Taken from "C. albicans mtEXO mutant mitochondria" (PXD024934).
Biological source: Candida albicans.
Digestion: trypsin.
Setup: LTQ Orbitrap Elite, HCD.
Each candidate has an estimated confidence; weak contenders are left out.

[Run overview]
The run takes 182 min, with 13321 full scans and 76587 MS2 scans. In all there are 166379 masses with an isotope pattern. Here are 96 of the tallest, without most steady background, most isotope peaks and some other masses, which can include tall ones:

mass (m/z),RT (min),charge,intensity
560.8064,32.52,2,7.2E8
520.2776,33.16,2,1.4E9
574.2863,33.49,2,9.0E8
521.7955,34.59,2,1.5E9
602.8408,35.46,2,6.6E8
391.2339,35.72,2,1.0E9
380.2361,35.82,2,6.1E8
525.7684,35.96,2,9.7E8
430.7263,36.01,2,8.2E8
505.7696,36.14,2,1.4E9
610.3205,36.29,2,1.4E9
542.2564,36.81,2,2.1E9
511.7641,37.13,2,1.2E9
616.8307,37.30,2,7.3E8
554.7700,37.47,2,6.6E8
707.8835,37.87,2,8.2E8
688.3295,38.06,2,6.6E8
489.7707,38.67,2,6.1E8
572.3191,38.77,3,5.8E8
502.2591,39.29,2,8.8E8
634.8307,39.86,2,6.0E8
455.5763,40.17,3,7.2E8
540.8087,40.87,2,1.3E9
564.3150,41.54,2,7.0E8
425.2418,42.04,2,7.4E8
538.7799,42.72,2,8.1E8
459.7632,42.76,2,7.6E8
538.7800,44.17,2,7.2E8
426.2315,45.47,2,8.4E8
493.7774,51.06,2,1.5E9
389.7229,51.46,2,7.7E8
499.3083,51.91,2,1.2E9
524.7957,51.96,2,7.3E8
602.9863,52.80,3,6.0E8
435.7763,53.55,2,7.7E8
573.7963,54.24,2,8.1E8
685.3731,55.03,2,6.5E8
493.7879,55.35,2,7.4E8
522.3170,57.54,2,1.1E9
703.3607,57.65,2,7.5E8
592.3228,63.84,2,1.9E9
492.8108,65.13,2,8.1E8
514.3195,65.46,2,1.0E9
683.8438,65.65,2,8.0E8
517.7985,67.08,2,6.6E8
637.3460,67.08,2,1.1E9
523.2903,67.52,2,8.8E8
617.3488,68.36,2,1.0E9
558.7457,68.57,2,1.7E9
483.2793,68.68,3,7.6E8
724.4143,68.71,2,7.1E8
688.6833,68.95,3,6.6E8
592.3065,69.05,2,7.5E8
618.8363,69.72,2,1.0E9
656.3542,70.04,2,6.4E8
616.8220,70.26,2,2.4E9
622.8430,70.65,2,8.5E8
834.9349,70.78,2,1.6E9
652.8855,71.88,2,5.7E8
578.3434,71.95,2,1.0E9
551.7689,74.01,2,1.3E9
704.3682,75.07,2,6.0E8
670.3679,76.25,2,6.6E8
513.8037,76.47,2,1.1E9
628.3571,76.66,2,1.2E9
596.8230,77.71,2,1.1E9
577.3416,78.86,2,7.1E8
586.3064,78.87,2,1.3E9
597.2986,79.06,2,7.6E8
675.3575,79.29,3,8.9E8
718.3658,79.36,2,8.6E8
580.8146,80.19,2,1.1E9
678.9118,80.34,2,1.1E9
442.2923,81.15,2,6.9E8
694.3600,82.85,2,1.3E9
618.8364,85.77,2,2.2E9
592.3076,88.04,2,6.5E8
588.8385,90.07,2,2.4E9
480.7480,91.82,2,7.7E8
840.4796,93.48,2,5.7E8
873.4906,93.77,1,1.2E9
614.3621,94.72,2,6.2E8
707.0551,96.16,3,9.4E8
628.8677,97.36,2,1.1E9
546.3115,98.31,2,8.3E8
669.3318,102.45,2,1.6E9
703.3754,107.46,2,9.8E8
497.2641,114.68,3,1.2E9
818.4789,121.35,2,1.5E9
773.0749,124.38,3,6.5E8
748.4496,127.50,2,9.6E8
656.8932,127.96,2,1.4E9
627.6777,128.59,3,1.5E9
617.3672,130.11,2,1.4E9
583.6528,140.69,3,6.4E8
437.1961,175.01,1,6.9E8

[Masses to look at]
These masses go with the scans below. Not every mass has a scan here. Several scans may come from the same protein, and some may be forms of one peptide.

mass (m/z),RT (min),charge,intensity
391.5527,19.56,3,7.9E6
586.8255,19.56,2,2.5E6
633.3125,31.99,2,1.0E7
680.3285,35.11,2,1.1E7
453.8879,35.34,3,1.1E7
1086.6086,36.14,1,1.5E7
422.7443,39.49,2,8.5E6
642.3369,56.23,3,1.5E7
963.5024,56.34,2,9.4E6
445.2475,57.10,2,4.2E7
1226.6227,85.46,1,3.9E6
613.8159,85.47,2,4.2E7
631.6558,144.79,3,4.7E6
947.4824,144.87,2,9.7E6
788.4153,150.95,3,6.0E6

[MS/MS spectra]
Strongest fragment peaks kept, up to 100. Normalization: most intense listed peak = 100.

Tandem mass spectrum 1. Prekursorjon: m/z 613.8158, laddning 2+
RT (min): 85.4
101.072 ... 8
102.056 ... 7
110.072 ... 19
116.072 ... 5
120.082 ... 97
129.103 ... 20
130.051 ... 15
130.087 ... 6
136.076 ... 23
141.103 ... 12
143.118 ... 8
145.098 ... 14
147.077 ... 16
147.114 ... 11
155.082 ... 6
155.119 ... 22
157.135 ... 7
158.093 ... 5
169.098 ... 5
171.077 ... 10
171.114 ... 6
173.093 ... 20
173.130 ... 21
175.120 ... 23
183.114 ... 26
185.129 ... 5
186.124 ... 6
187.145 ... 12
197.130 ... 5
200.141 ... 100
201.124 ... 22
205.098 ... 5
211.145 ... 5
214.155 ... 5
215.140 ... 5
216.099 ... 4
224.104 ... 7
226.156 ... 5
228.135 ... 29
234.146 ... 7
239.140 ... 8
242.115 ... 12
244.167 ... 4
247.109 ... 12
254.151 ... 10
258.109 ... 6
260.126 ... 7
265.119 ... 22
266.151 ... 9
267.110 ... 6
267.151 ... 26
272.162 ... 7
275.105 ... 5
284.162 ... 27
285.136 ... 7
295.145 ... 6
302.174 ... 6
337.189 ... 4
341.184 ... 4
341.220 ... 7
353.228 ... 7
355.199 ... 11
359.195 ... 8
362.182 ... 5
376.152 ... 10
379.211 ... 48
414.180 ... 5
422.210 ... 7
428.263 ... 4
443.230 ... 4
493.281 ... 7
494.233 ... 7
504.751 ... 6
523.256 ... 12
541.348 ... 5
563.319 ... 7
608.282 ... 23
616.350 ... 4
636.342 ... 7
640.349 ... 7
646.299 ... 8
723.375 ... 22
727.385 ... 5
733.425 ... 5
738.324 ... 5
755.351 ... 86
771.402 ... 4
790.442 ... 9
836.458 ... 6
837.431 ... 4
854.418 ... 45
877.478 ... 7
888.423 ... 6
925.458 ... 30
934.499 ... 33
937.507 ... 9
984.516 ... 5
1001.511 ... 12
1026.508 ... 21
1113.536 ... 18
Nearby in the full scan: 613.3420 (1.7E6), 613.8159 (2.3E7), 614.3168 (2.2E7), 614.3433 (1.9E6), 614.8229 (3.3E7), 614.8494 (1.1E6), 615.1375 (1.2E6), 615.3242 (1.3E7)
Plausible peptides:
1. LSTAVFNDGFR | 0.99
Protein: Uncharacterized protein (EMF1, A0A1D8PQ33)
Peak labels:
120.08 → Imm-F
158.09 → y1-NH3
173.13 → a2
175.12 → y1
183.11 → b2-H2O
201.12 → b2
242.12 → int(STA-H2O)
254.15 → int(TAV-H2O)
260.13 → int(STA)
272.16 → int(TAV)
284.16 → b3-H2O
302.17 → b3
355.20 → b4-H2O
359.20 → int(STAV)
362.18 → y3-NH3
379.21 → y3
494.23 → y4
504.75 → y9-H2O^2+
608.28 → y5
738.32 → y6-NH3
755.35 → y6
854.42 → y7
925.46 → y8
1026.51 → y9
1113.54 → y10

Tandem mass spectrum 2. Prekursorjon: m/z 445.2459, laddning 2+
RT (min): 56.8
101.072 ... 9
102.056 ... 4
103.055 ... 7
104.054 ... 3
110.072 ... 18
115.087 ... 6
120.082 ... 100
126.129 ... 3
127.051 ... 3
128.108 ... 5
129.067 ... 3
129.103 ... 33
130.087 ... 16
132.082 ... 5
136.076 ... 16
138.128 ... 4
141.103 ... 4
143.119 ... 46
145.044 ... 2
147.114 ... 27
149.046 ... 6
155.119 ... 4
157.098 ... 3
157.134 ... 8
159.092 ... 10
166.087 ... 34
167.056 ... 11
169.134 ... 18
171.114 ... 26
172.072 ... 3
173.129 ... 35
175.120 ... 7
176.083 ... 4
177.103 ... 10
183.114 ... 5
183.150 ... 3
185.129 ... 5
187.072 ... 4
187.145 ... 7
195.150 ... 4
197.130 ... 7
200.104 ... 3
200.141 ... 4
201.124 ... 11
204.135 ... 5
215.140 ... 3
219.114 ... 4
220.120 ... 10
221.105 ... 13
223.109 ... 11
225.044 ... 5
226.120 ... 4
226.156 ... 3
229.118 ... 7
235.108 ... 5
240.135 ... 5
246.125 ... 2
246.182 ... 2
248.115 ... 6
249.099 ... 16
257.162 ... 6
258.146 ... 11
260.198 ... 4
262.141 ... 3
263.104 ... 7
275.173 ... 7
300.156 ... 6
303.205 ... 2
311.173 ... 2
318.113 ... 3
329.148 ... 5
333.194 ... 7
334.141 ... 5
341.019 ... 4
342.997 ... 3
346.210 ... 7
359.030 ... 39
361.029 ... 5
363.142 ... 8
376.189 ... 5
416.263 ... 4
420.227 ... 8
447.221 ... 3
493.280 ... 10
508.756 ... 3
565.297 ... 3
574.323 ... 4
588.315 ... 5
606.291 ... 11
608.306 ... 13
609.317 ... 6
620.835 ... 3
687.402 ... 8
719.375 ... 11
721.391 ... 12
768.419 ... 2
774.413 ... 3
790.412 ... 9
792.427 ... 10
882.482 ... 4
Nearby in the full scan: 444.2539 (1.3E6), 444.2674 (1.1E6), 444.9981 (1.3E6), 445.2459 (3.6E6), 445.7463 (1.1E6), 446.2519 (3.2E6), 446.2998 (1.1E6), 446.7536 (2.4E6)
Plausible peptides:
1. VALGESWK | 0.99
Protein: Uncharacterized protein (EMF1, A0A1D8PQ33)
Peak labels:
102.06 → Imm-E
129.10 → y1-H2O
130.09 → y1-NH3
143.12 → a2
147.11 → y1
159.09 → Imm-W
171.11 → b2
333.19 → y2
420.23 → y3
606.29 → y5
719.38 → y6
790.41 → y7

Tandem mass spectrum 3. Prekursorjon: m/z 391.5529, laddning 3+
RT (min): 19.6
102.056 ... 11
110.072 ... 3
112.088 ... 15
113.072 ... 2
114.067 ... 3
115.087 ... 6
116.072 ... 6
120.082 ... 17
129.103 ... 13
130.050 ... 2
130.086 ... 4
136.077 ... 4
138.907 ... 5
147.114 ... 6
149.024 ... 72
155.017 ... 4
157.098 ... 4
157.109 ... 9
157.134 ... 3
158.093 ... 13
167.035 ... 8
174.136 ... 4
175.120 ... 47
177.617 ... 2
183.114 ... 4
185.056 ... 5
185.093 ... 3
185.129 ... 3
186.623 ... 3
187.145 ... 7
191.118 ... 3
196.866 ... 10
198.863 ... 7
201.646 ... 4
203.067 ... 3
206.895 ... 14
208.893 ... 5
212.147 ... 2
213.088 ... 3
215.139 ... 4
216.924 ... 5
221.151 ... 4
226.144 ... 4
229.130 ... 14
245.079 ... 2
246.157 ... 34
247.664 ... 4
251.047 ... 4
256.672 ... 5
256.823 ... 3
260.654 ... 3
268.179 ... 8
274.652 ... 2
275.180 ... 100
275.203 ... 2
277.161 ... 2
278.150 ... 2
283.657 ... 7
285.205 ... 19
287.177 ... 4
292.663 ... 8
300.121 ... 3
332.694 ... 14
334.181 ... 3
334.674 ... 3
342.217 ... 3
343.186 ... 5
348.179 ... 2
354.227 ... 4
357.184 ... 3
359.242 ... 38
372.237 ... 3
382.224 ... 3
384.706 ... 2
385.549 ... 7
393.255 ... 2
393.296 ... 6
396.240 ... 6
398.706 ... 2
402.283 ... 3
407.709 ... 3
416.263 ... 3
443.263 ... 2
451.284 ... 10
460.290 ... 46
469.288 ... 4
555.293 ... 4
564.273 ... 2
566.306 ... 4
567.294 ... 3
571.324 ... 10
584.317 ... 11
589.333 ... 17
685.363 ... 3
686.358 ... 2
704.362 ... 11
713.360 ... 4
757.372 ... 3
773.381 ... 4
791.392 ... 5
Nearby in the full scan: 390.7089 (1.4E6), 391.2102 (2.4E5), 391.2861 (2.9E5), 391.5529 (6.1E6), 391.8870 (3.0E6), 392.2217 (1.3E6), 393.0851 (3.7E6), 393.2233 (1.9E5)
Plausible peptides:
1. RKPSDETLAR | 0.99
Protein: Uncharacterized protein (EMF1, A0A1D8PQ33)
Peak labels:
102.06 → Imm-E
112.09 → Imm-R-NH3
157.10 → int(PS-CO)
157.11 → y1-H2O
157.13 → int(LA-CO)
158.09 → y1-NH3
175.12 → y1
185.06 → int(SD-H2O)
185.09 → int(PS)
185.13 → int(LA)
187.15 → int(TL-CO)
203.07 → int(SD)
215.14 → int(TL)
226.14 → b4-H2O^2+
229.13 → y2-NH3
245.08 → int(DE)
246.16 → y2
268.18 → b2-NH3
283.66 → b5-H2O^2+
285.21 → b2
292.66 → b5^2+
300.12 → int(PSD)
342.22 → y3-NH3
348.18 → b6-H2O^2+
357.18 → b6^2+
359.24 → y3
385.55 → precursor-H2O^3+
398.71 → b7-H2O^2+
407.71 → b7^2+
443.26 → y4-NH3
451.28 → b4-H2O
460.29 → y4
469.29 → b4
566.31 → b5-H2O
567.29 → b5-NH3
571.32 → y5-H2O
584.32 → b5
589.33 → y5
685.36 → a6
704.36 → y6
713.36 → b6
773.38 → y7-H2O
791.39 → y7

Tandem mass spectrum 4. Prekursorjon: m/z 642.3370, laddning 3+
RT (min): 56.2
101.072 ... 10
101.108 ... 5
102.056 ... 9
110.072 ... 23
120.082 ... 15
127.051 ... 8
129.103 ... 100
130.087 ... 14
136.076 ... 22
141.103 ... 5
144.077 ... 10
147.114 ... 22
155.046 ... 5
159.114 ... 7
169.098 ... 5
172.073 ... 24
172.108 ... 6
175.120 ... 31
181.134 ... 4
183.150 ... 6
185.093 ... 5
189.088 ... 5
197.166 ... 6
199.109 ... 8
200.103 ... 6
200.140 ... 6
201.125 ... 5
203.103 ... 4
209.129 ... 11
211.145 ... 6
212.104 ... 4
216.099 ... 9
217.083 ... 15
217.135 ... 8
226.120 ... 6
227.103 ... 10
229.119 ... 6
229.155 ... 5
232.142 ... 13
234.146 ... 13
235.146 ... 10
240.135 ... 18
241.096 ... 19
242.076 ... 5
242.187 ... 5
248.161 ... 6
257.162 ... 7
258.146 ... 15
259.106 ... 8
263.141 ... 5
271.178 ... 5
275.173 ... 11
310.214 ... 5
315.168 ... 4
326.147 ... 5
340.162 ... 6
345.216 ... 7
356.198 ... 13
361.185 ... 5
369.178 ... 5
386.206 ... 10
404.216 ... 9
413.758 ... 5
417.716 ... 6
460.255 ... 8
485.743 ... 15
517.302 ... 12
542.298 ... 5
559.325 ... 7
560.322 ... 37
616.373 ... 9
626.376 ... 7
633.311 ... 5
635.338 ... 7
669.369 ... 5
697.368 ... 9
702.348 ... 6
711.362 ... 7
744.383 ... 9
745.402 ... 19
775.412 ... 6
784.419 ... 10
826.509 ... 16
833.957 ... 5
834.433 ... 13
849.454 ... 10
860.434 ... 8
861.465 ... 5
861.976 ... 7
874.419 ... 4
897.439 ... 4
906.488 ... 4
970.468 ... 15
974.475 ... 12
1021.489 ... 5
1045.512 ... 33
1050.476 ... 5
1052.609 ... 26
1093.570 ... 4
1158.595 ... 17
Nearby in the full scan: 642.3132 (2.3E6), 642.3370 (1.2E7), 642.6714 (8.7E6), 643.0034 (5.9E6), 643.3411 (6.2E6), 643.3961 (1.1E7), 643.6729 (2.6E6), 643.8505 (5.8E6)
Plausible peptides:
1. NGSVEEEKPEPLVIEQK | 0.99
Protein: Uncharacterized protein (EMF1, A0A1D8PQ33)
Peak labels:
101.07 → Imm-Q
101.11 → Imm-K
102.06 → Imm-E
129.10 → y1-H2O
130.09 → y1-NH3
144.08 → a2
147.11 → y1
155.05 → b2-NH3
172.07 → b2
241.10 → b3-H2O
242.08 → b3-NH3
257.16 → y2-H2O
258.15 → y2-NH3
259.11 → b3
275.17 → y2
310.21 → int(PLV)
340.16 → b4-H2O
386.21 → y3-H2O
404.22 → y3
413.76 → y7^2+
517.30 → y4
616.37 → y5
775.41 → y13-H2O^2+
784.42 → y13^2+
826.51 → y7
833.96 → y14^2+
1052.61 → y9

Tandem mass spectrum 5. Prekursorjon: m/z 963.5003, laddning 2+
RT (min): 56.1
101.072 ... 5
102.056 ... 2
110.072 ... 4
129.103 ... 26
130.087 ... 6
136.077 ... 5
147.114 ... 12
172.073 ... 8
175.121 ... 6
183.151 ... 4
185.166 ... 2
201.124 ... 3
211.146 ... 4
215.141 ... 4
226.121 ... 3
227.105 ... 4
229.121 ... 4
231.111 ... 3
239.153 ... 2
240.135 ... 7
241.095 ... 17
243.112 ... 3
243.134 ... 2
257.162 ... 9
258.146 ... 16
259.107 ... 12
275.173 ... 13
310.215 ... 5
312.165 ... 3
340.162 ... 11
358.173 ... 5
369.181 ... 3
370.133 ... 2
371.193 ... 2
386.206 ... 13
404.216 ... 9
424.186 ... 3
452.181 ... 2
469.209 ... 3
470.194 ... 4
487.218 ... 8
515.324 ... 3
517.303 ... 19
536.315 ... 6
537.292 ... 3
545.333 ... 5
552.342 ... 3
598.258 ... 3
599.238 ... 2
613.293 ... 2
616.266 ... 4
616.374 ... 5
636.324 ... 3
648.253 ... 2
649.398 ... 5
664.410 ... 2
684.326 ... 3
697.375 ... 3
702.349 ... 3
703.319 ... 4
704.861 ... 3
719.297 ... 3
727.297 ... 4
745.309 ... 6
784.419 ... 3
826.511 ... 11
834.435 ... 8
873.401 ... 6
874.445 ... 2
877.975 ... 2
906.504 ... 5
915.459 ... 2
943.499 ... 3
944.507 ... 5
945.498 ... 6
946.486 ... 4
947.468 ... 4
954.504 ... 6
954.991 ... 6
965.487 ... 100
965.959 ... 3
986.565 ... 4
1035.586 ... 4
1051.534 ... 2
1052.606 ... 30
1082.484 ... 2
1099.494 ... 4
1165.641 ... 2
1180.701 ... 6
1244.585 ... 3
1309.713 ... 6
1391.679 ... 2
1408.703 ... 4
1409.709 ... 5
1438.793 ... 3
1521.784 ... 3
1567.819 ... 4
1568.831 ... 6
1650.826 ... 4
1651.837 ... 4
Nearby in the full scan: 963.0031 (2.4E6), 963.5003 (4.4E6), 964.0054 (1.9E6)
Plausible peptides:
1. NGSVEEEKPEPLVIEQK at M+1 | 0.99
Protein: Uncharacterized protein (EMF1, A0A1D8PQ33)
Peak labels:
101.07 → Imm-Q
102.06 → Imm-E
129.10 → y1-H2O
130.09 → y1-NH3
147.11 → y1
172.07 → b2
183.15 → int(PL-CO)
201.12 → int(VE-CO)
211.15 → int(PL)
215.14 → int(IE-CO)
227.11 → int(PE)
229.12 → int(VE)
231.11 → a3
241.10 → b3-H2O
243.13 → int(IE)
257.16 → y2-H2O
258.15 → y2-NH3
259.11 → b3
275.17 → y2
310.22 → int(PLV)
340.16 → b4-H2O
358.17 → b4
371.19 → int(IEQ)
386.21 → y3-H2O
404.22 → y3
469.21 → b5-H2O
470.19 → b5-NH3
487.22 → b5
517.30 → y4
536.32 → int(PEPLV)
552.34 → int(PLVIE)
598.26 → b6-H2O
599.24 → b6-NH3
616.27 → b6
616.37 → y5
649.40 → int(PEPLVI)
704.86 → b13^2+
727.30 → b7-H2O
745.31 → b7
784.42 → y13^2+
826.51 → y7
873.40 → b8
954.50 → precursor-NH3^2+
1035.59 → y9-NH3
1052.61 → y9
1082.48 → b10-NH3
1099.49 → b10
1180.70 → y10
1391.68 → b13-NH3
1408.70 → b13
1409.71 → b13 isotope
1438.79 → y12
1521.78 → b14
1567.82 → y13
1568.83 → y13 isotope
1650.83 → b15
1651.84 → b15 isotope

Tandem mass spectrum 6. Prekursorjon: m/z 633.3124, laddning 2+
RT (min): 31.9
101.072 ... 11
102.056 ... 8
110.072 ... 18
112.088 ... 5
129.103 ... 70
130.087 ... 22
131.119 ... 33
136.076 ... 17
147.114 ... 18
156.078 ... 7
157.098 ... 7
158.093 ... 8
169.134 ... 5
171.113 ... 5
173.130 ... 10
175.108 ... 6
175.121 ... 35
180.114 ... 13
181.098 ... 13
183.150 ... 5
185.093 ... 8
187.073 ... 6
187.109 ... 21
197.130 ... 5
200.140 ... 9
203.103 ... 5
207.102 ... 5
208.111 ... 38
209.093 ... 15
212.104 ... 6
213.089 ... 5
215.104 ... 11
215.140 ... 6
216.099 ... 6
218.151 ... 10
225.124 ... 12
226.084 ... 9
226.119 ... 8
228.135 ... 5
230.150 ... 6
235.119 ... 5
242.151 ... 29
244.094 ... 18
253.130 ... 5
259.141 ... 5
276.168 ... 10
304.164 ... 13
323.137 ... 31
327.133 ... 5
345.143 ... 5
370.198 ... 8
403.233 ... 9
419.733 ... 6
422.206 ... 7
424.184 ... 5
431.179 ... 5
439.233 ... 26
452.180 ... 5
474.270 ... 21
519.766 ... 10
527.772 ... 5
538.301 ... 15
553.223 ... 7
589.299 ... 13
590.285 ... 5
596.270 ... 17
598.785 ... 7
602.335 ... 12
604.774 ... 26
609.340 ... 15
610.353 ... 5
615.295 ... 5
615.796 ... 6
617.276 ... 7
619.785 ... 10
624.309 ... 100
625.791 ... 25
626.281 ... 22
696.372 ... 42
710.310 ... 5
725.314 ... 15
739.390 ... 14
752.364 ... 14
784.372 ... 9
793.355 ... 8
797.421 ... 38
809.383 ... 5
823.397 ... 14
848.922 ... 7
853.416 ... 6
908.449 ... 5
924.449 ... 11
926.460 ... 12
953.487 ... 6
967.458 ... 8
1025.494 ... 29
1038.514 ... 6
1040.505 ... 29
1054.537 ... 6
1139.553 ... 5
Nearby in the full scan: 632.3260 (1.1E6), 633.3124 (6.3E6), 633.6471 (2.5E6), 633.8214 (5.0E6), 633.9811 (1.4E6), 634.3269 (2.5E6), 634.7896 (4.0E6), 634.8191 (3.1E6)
Plausible peptides:
1. QPNETSAVYTR | 0.99
Protein: Uncharacterized protein (EMF1, A0A1D8PQ33)
Peak labels:
101.07 → a1
102.06 → Imm-E
112.09 → Imm-R-NH3
136.08 → Imm-Y
158.09 → y1-NH3
175.12 → y1
208.11 → b2-H2O
209.09 → b2-NH3
226.12 → b2
259.14 → y2-NH3
276.17 → y2
323.14 → b3-NH3
327.13 → int(NET-H2O)
345.14 → int(NET)
422.21 → y3-NH3
439.23 → y3
452.18 → b4-NH3
538.30 → y4
553.22 → b5-NH3
609.34 → y5
624.31 → precursor-H2O^2+
696.37 → y6
710.31 → b7-H2O
797.42 → y7
809.38 → b8-H2O
908.45 → y8-H2O
926.46 → y8
1040.51 → y9
Looks chimeric with: LQTTAYDAGQAK/2 at m/z 633.82, with y1 147.11, y2 218.15, b2 242.15, y4 403.23, y5 474.27, y6 589.30, y7 752.36, y8 823.40, y9 924.45, y10 1025.49

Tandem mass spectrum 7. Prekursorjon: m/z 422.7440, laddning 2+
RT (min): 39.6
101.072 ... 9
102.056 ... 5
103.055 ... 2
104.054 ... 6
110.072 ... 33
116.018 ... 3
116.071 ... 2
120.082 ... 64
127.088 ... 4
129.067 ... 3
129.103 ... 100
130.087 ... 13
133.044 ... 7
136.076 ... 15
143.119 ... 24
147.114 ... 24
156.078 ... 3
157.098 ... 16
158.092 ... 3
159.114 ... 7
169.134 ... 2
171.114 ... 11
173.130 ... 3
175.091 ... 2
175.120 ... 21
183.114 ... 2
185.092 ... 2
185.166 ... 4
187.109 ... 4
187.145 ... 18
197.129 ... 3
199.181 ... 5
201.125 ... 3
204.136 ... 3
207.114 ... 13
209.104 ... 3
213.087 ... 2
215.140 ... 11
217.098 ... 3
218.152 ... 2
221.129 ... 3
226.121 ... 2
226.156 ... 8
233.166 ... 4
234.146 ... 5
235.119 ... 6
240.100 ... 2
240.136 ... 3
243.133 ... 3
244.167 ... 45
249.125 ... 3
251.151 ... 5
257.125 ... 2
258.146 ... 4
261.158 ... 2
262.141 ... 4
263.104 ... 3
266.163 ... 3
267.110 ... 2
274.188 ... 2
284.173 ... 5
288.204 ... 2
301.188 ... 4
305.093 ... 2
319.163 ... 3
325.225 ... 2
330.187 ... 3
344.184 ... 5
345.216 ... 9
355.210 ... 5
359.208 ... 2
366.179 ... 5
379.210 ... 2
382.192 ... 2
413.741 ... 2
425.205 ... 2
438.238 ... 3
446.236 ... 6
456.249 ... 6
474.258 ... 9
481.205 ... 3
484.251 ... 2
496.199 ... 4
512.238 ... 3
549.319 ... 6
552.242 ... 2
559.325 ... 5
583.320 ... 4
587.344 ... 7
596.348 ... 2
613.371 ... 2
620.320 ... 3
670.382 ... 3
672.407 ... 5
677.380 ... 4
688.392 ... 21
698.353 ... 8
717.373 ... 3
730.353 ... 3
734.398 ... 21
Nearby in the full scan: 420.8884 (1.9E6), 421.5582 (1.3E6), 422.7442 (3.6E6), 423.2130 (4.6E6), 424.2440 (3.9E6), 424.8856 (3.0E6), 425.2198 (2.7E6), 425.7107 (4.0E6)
Plausible peptides:
1. GVTLETPK | 0.99
Protein: Uncharacterized protein (EMF1, A0A1D8PQ33)
Peak labels:
102.06 → Imm-E
129.10 → a2
130.09 → y1-NH3
147.11 → y1
157.10 → b2
226.16 → y2-H2O
240.14 → b3-H2O
244.17 → y2
258.15 → b3
344.18 → int(TLE)
345.22 → y3
413.74 → precursor-H2O^2+
456.25 → y4-H2O
474.26 → y4
587.34 → y5
670.38 → y6-H2O
688.39 → y6

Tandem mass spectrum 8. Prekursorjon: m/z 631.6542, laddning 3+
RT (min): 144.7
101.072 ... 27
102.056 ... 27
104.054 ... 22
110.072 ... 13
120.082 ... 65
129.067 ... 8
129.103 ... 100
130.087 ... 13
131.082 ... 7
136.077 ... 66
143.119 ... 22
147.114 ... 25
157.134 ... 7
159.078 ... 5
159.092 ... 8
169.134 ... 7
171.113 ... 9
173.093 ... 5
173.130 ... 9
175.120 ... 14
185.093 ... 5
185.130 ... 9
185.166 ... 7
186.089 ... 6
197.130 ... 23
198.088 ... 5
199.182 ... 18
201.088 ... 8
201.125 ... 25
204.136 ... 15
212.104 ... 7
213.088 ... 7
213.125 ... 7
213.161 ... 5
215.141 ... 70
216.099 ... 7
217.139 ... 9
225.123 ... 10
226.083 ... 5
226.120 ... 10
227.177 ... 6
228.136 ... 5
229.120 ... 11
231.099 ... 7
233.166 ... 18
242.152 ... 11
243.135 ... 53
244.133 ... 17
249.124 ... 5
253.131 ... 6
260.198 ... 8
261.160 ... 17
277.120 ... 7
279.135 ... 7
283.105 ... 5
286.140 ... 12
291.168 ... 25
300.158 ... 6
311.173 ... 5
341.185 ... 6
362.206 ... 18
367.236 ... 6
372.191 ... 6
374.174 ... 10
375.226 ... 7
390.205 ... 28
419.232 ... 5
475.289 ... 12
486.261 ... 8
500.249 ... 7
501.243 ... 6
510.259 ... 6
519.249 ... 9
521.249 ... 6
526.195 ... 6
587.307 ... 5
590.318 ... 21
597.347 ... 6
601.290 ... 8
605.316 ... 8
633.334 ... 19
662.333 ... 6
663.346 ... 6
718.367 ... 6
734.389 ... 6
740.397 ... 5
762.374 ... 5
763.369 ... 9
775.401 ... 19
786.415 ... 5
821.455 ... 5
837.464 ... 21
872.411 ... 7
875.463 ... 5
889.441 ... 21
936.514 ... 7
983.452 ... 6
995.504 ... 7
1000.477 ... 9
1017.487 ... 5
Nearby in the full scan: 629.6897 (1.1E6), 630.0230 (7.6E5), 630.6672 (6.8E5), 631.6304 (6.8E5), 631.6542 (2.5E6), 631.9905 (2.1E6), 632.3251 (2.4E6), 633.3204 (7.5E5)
Plausible peptides:
1. LEFLEMLQNGQDLASGK | 0.99
Protein: Uncharacterized protein (EMF1, A0A1D8PQ33)
Peak labels:
101.07 → Imm-Q
102.06 → Imm-E
104.05 → Imm-M
120.08 → Imm-F
129.10 → y1-H2O
130.09 → y1-NH3
147.11 → y1
173.09 → y4-NH3^2+
198.09 → int(ASG-H2O)
204.14 → y2
215.14 → a2
216.10 → int(ASG)
225.12 → b2-H2O
243.14 → b2
291.17 → y3
300.16 → int(DLA)
362.21 → y4
372.19 → b3-H2O
374.17 → int(LEM)
390.21 → b3
475.29 → y5
500.25 → y10-H2O^2+
519.25 → int(EFLE)
521.25 → int(FLEM)
590.32 → y6
763.37 → b6
775.40 → y8
872.41 → y9-NH3
889.44 → y9
1000.48 → y10-NH3

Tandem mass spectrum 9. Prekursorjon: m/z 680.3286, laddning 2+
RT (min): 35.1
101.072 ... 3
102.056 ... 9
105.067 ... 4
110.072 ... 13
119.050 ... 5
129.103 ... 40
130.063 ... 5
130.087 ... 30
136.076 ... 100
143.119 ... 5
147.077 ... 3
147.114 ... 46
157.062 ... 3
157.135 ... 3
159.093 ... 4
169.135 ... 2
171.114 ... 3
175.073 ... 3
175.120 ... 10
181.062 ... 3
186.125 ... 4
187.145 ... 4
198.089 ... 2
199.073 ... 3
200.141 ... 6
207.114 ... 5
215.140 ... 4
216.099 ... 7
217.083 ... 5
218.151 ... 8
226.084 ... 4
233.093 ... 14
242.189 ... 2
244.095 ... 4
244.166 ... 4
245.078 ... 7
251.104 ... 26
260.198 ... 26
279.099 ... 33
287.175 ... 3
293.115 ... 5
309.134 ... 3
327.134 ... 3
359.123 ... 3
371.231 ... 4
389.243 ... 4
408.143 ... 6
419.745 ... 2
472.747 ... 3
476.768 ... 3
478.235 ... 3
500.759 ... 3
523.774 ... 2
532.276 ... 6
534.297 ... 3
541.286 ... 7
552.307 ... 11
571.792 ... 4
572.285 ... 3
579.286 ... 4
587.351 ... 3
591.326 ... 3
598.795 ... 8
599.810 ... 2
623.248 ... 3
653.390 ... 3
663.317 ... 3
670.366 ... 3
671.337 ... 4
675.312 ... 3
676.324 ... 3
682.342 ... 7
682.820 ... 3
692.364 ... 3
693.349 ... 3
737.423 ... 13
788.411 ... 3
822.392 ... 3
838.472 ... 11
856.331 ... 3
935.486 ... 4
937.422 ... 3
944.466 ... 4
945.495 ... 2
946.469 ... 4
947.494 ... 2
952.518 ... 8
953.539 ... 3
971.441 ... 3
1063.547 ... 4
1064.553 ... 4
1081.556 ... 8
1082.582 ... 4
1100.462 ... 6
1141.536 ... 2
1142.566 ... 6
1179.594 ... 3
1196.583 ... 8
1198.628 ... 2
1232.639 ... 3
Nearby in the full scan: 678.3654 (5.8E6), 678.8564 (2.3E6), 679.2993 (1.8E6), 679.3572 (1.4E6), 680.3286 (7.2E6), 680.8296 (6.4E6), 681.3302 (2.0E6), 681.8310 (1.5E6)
Plausible peptides:
1. YDENTGKYEIK | 0.99
Protein: Uncharacterized protein (EMF1, A0A1D8PQ33)
Peak labels:
102.06 → Imm-E
129.10 → y1-H2O
130.09 → y1-NH3
136.08 → Imm-Y
147.11 → y1
186.13 → int(GK)
198.09 → int(NT-H2O)
216.10 → int(NT)
217.08 → int(DE-CO)
226.08 → int(EN-H2O)
242.19 → y2-H2O
244.10 → int(EN)
245.08 → int(DE)
251.10 → a2
260.20 → y2
279.10 → b2
287.18 → int(TGK)
293.12 → int(YE)
359.12 → int(DEN)
371.23 → y3-H2O
389.24 → y3
408.14 → b3
419.75 → y7^2+
478.24 → int(GKYE)
532.28 → y9-H2O^2+
534.30 → y4-H2O
541.29 → y9^2+
552.31 → y4
598.80 → y10^2+
737.42 → y6
838.47 → y7
935.49 → y8-NH3
952.52 → y8
1063.55 → y9-H2O
1064.55 → y9-H2O isotope
1081.56 → y9
1100.46 → b9
1196.58 → y10

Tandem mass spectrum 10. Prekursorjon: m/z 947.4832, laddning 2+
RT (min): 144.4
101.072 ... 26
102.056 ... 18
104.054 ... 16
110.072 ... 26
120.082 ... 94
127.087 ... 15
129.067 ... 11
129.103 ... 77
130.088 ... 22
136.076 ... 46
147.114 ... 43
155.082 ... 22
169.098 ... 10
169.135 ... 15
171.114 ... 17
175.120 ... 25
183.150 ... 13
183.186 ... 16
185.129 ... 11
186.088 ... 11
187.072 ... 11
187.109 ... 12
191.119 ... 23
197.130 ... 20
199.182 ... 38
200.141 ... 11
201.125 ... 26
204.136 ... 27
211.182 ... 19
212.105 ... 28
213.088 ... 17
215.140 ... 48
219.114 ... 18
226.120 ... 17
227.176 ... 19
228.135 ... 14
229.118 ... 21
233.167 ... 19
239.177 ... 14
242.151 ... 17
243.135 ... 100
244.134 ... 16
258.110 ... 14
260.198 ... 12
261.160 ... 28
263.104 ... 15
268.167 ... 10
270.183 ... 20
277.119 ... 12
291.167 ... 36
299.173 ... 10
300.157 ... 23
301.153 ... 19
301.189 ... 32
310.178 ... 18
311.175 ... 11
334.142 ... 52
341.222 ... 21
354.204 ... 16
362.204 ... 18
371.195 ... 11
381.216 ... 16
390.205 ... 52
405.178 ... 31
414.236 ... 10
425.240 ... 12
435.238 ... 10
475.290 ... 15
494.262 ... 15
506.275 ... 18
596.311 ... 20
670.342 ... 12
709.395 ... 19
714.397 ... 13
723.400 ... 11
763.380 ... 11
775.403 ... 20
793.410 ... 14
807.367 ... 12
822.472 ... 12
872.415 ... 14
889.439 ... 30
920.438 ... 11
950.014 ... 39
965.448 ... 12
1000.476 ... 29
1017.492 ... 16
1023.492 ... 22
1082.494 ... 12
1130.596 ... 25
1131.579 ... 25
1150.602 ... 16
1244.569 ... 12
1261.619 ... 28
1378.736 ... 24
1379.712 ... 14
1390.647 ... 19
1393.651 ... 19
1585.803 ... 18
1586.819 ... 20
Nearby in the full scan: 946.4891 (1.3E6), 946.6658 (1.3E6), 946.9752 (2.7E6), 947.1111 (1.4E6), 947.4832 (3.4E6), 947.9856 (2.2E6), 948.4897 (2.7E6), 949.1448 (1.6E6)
Plausible peptides:
1. LEFLEMLQNGQDLASGK at M+1 | 0.99
Protein: Uncharacterized protein (EMF1, A0A1D8PQ33)
Peak labels:
101.07 → Imm-Q
102.06 → Imm-E
104.05 → Imm-M
120.08 → Imm-F
129.10 → y1-H2O
130.09 → y1-NH3
147.11 → y1
187.11 → y2-NH3
204.14 → y2
215.14 → a2
243.14 → b2
291.17 → y3
300.16 → int(DLA)
362.20 → y4
390.21 → b3
475.29 → y5
763.38 → b6
775.40 → y8
872.42 → y9-NH3
889.44 → y9
1000.48 → y10-NH3
1017.49 → y10
1130.60 → y11
1261.62 → y12
1390.65 → y13

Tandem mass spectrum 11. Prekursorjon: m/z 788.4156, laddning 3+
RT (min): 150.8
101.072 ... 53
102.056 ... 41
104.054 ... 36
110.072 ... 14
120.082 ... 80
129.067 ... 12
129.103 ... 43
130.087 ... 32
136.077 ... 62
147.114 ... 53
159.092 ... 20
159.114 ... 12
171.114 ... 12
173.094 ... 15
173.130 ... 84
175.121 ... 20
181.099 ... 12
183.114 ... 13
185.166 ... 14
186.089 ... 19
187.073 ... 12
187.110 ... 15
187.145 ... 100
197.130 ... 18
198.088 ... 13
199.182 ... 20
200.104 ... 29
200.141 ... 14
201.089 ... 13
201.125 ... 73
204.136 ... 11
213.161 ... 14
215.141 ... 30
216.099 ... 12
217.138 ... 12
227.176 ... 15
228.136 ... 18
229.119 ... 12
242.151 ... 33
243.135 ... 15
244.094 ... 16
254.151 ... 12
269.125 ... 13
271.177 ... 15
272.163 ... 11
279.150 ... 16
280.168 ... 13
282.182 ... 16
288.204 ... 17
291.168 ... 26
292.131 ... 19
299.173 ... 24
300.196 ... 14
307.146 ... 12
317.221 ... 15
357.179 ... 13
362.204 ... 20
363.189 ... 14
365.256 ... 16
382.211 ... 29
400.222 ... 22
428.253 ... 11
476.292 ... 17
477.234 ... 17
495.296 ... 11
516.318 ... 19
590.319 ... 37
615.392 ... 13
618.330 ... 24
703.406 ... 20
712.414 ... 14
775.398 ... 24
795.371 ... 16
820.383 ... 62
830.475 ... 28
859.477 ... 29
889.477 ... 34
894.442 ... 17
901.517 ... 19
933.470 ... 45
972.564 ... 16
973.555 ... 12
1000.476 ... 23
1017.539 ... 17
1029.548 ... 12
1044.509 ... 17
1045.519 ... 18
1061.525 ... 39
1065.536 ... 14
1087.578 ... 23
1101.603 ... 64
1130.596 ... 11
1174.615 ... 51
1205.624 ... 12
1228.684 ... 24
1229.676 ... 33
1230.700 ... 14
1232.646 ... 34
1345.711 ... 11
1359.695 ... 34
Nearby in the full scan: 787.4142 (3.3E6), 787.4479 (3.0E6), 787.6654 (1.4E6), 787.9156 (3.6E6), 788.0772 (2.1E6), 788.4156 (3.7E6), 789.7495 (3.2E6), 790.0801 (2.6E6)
Plausible peptides:
1. EALRLEFLEMLQNGQDLASGK at M+1 | 0.95
Protein: Uncharacterized protein (EMF1, A0A1D8PQ33)
Peak labels:
101.07 → Imm-Q
102.06 → a1
104.05 → Imm-M
120.08 → Imm-F
129.10 → y1-H2O
130.09 → y1-NH3
147.11 → y1
173.09 → a2
187.11 → y2-NH3
198.09 → int(ASG-H2O)
201.09 → b2
204.14 → y2
216.10 → int(ASG)
254.15 → int(LAS-H2O)
272.16 → int(LAS)
291.17 → y3
357.18 → int(QDL)
362.20 → y4
590.32 → y6
712.41 → b6
775.40 → y8
859.48 → b7
972.56 → b8
1000.48 → y10-NH3
1101.60 → b9
1130.60 → y11
1232.65 → b10
1345.71 → b11

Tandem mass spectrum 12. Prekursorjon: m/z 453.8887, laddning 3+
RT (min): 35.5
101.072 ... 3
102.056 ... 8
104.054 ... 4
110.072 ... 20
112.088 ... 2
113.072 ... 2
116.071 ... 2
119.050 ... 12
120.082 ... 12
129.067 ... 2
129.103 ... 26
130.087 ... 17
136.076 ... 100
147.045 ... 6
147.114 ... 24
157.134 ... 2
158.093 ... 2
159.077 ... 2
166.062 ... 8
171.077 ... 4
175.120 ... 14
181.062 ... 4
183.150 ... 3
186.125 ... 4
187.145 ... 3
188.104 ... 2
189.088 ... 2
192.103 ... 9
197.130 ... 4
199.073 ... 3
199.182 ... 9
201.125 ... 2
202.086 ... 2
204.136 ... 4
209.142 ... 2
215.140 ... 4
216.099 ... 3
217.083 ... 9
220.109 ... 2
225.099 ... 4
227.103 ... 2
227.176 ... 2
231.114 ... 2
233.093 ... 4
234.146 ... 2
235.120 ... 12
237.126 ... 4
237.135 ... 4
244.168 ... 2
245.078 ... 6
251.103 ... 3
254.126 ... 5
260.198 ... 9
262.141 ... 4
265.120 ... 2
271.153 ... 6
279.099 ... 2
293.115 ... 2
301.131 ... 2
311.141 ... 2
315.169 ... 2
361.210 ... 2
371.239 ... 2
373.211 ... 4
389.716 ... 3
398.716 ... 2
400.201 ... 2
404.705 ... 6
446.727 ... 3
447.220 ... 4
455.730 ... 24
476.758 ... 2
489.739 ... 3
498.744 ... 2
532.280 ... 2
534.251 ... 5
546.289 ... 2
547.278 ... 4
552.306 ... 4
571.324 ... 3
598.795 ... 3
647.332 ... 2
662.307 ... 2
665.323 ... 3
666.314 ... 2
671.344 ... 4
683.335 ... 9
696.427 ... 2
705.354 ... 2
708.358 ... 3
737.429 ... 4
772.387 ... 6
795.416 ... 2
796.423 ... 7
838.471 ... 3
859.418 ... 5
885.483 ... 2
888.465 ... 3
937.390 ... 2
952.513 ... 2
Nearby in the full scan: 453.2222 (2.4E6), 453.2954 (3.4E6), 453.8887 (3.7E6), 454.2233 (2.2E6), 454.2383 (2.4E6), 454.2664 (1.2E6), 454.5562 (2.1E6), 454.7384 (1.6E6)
Same neutral mass as scan 9, at another charge and at about the same time. Shared peaks include that scan's b2, y1, y2, y4, y6, y7, y8 and y10^2+.
Plausible peptides:
1. YDENTGKYEIK | 0.99
Protein: Uncharacterized protein (EMF1, A0A1D8PQ33)
Peak labels:
102.06 → Imm-E
129.10 → y1-H2O
130.09 → y1-NH3
136.08 → Imm-Y
147.11 → y1
251.10 → a2
260.20 → y2
279.10 → b2
476.76 → y8^2+
532.28 → y9-H2O^2+
552.31 → y4
598.80 → y10^2+
737.43 → y6
838.47 → y7
952.51 → y8

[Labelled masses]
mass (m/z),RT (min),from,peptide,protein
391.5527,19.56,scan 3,RKPSDETLAR,EMF1
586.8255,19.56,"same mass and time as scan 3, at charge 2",RKPSDETLAR,EMF1
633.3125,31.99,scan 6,QPNETSAVYTR,EMF1
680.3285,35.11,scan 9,YDENTGKYEIK,EMF1
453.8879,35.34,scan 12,YDENTGKYEIK,EMF1
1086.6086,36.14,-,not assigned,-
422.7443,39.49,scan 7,GVTLETPK,EMF1
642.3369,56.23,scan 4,NGSVEEEKPEPLVIEQK,EMF1
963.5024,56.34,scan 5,NGSVEEEKPEPLVIEQK at M+1,EMF1
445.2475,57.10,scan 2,VALGESWK,EMF1
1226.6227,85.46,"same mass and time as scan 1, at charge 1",LSTAVFNDGFR,EMF1
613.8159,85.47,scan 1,LSTAVFNDGFR,EMF1
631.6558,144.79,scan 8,LEFLEMLQNGQDLASGK,EMF1
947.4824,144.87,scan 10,LEFLEMLQNGQDLASGK at M+1,EMF1
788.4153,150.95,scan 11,EALRLEFLEMLQNGQDLASGK at M+1,EMF1

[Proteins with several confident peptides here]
- Scans 1, 2, 3, 4, 5, 6, 7, 8, 9, 10, 11 and 12: 9 peptides of Uncharacterized protein (EMF1, A0A1D8PQ33). These scans cover residues 61-71, 99-106, 150-176, 194-204, 236-243, 251-271 and 279-289 of its 313 residues.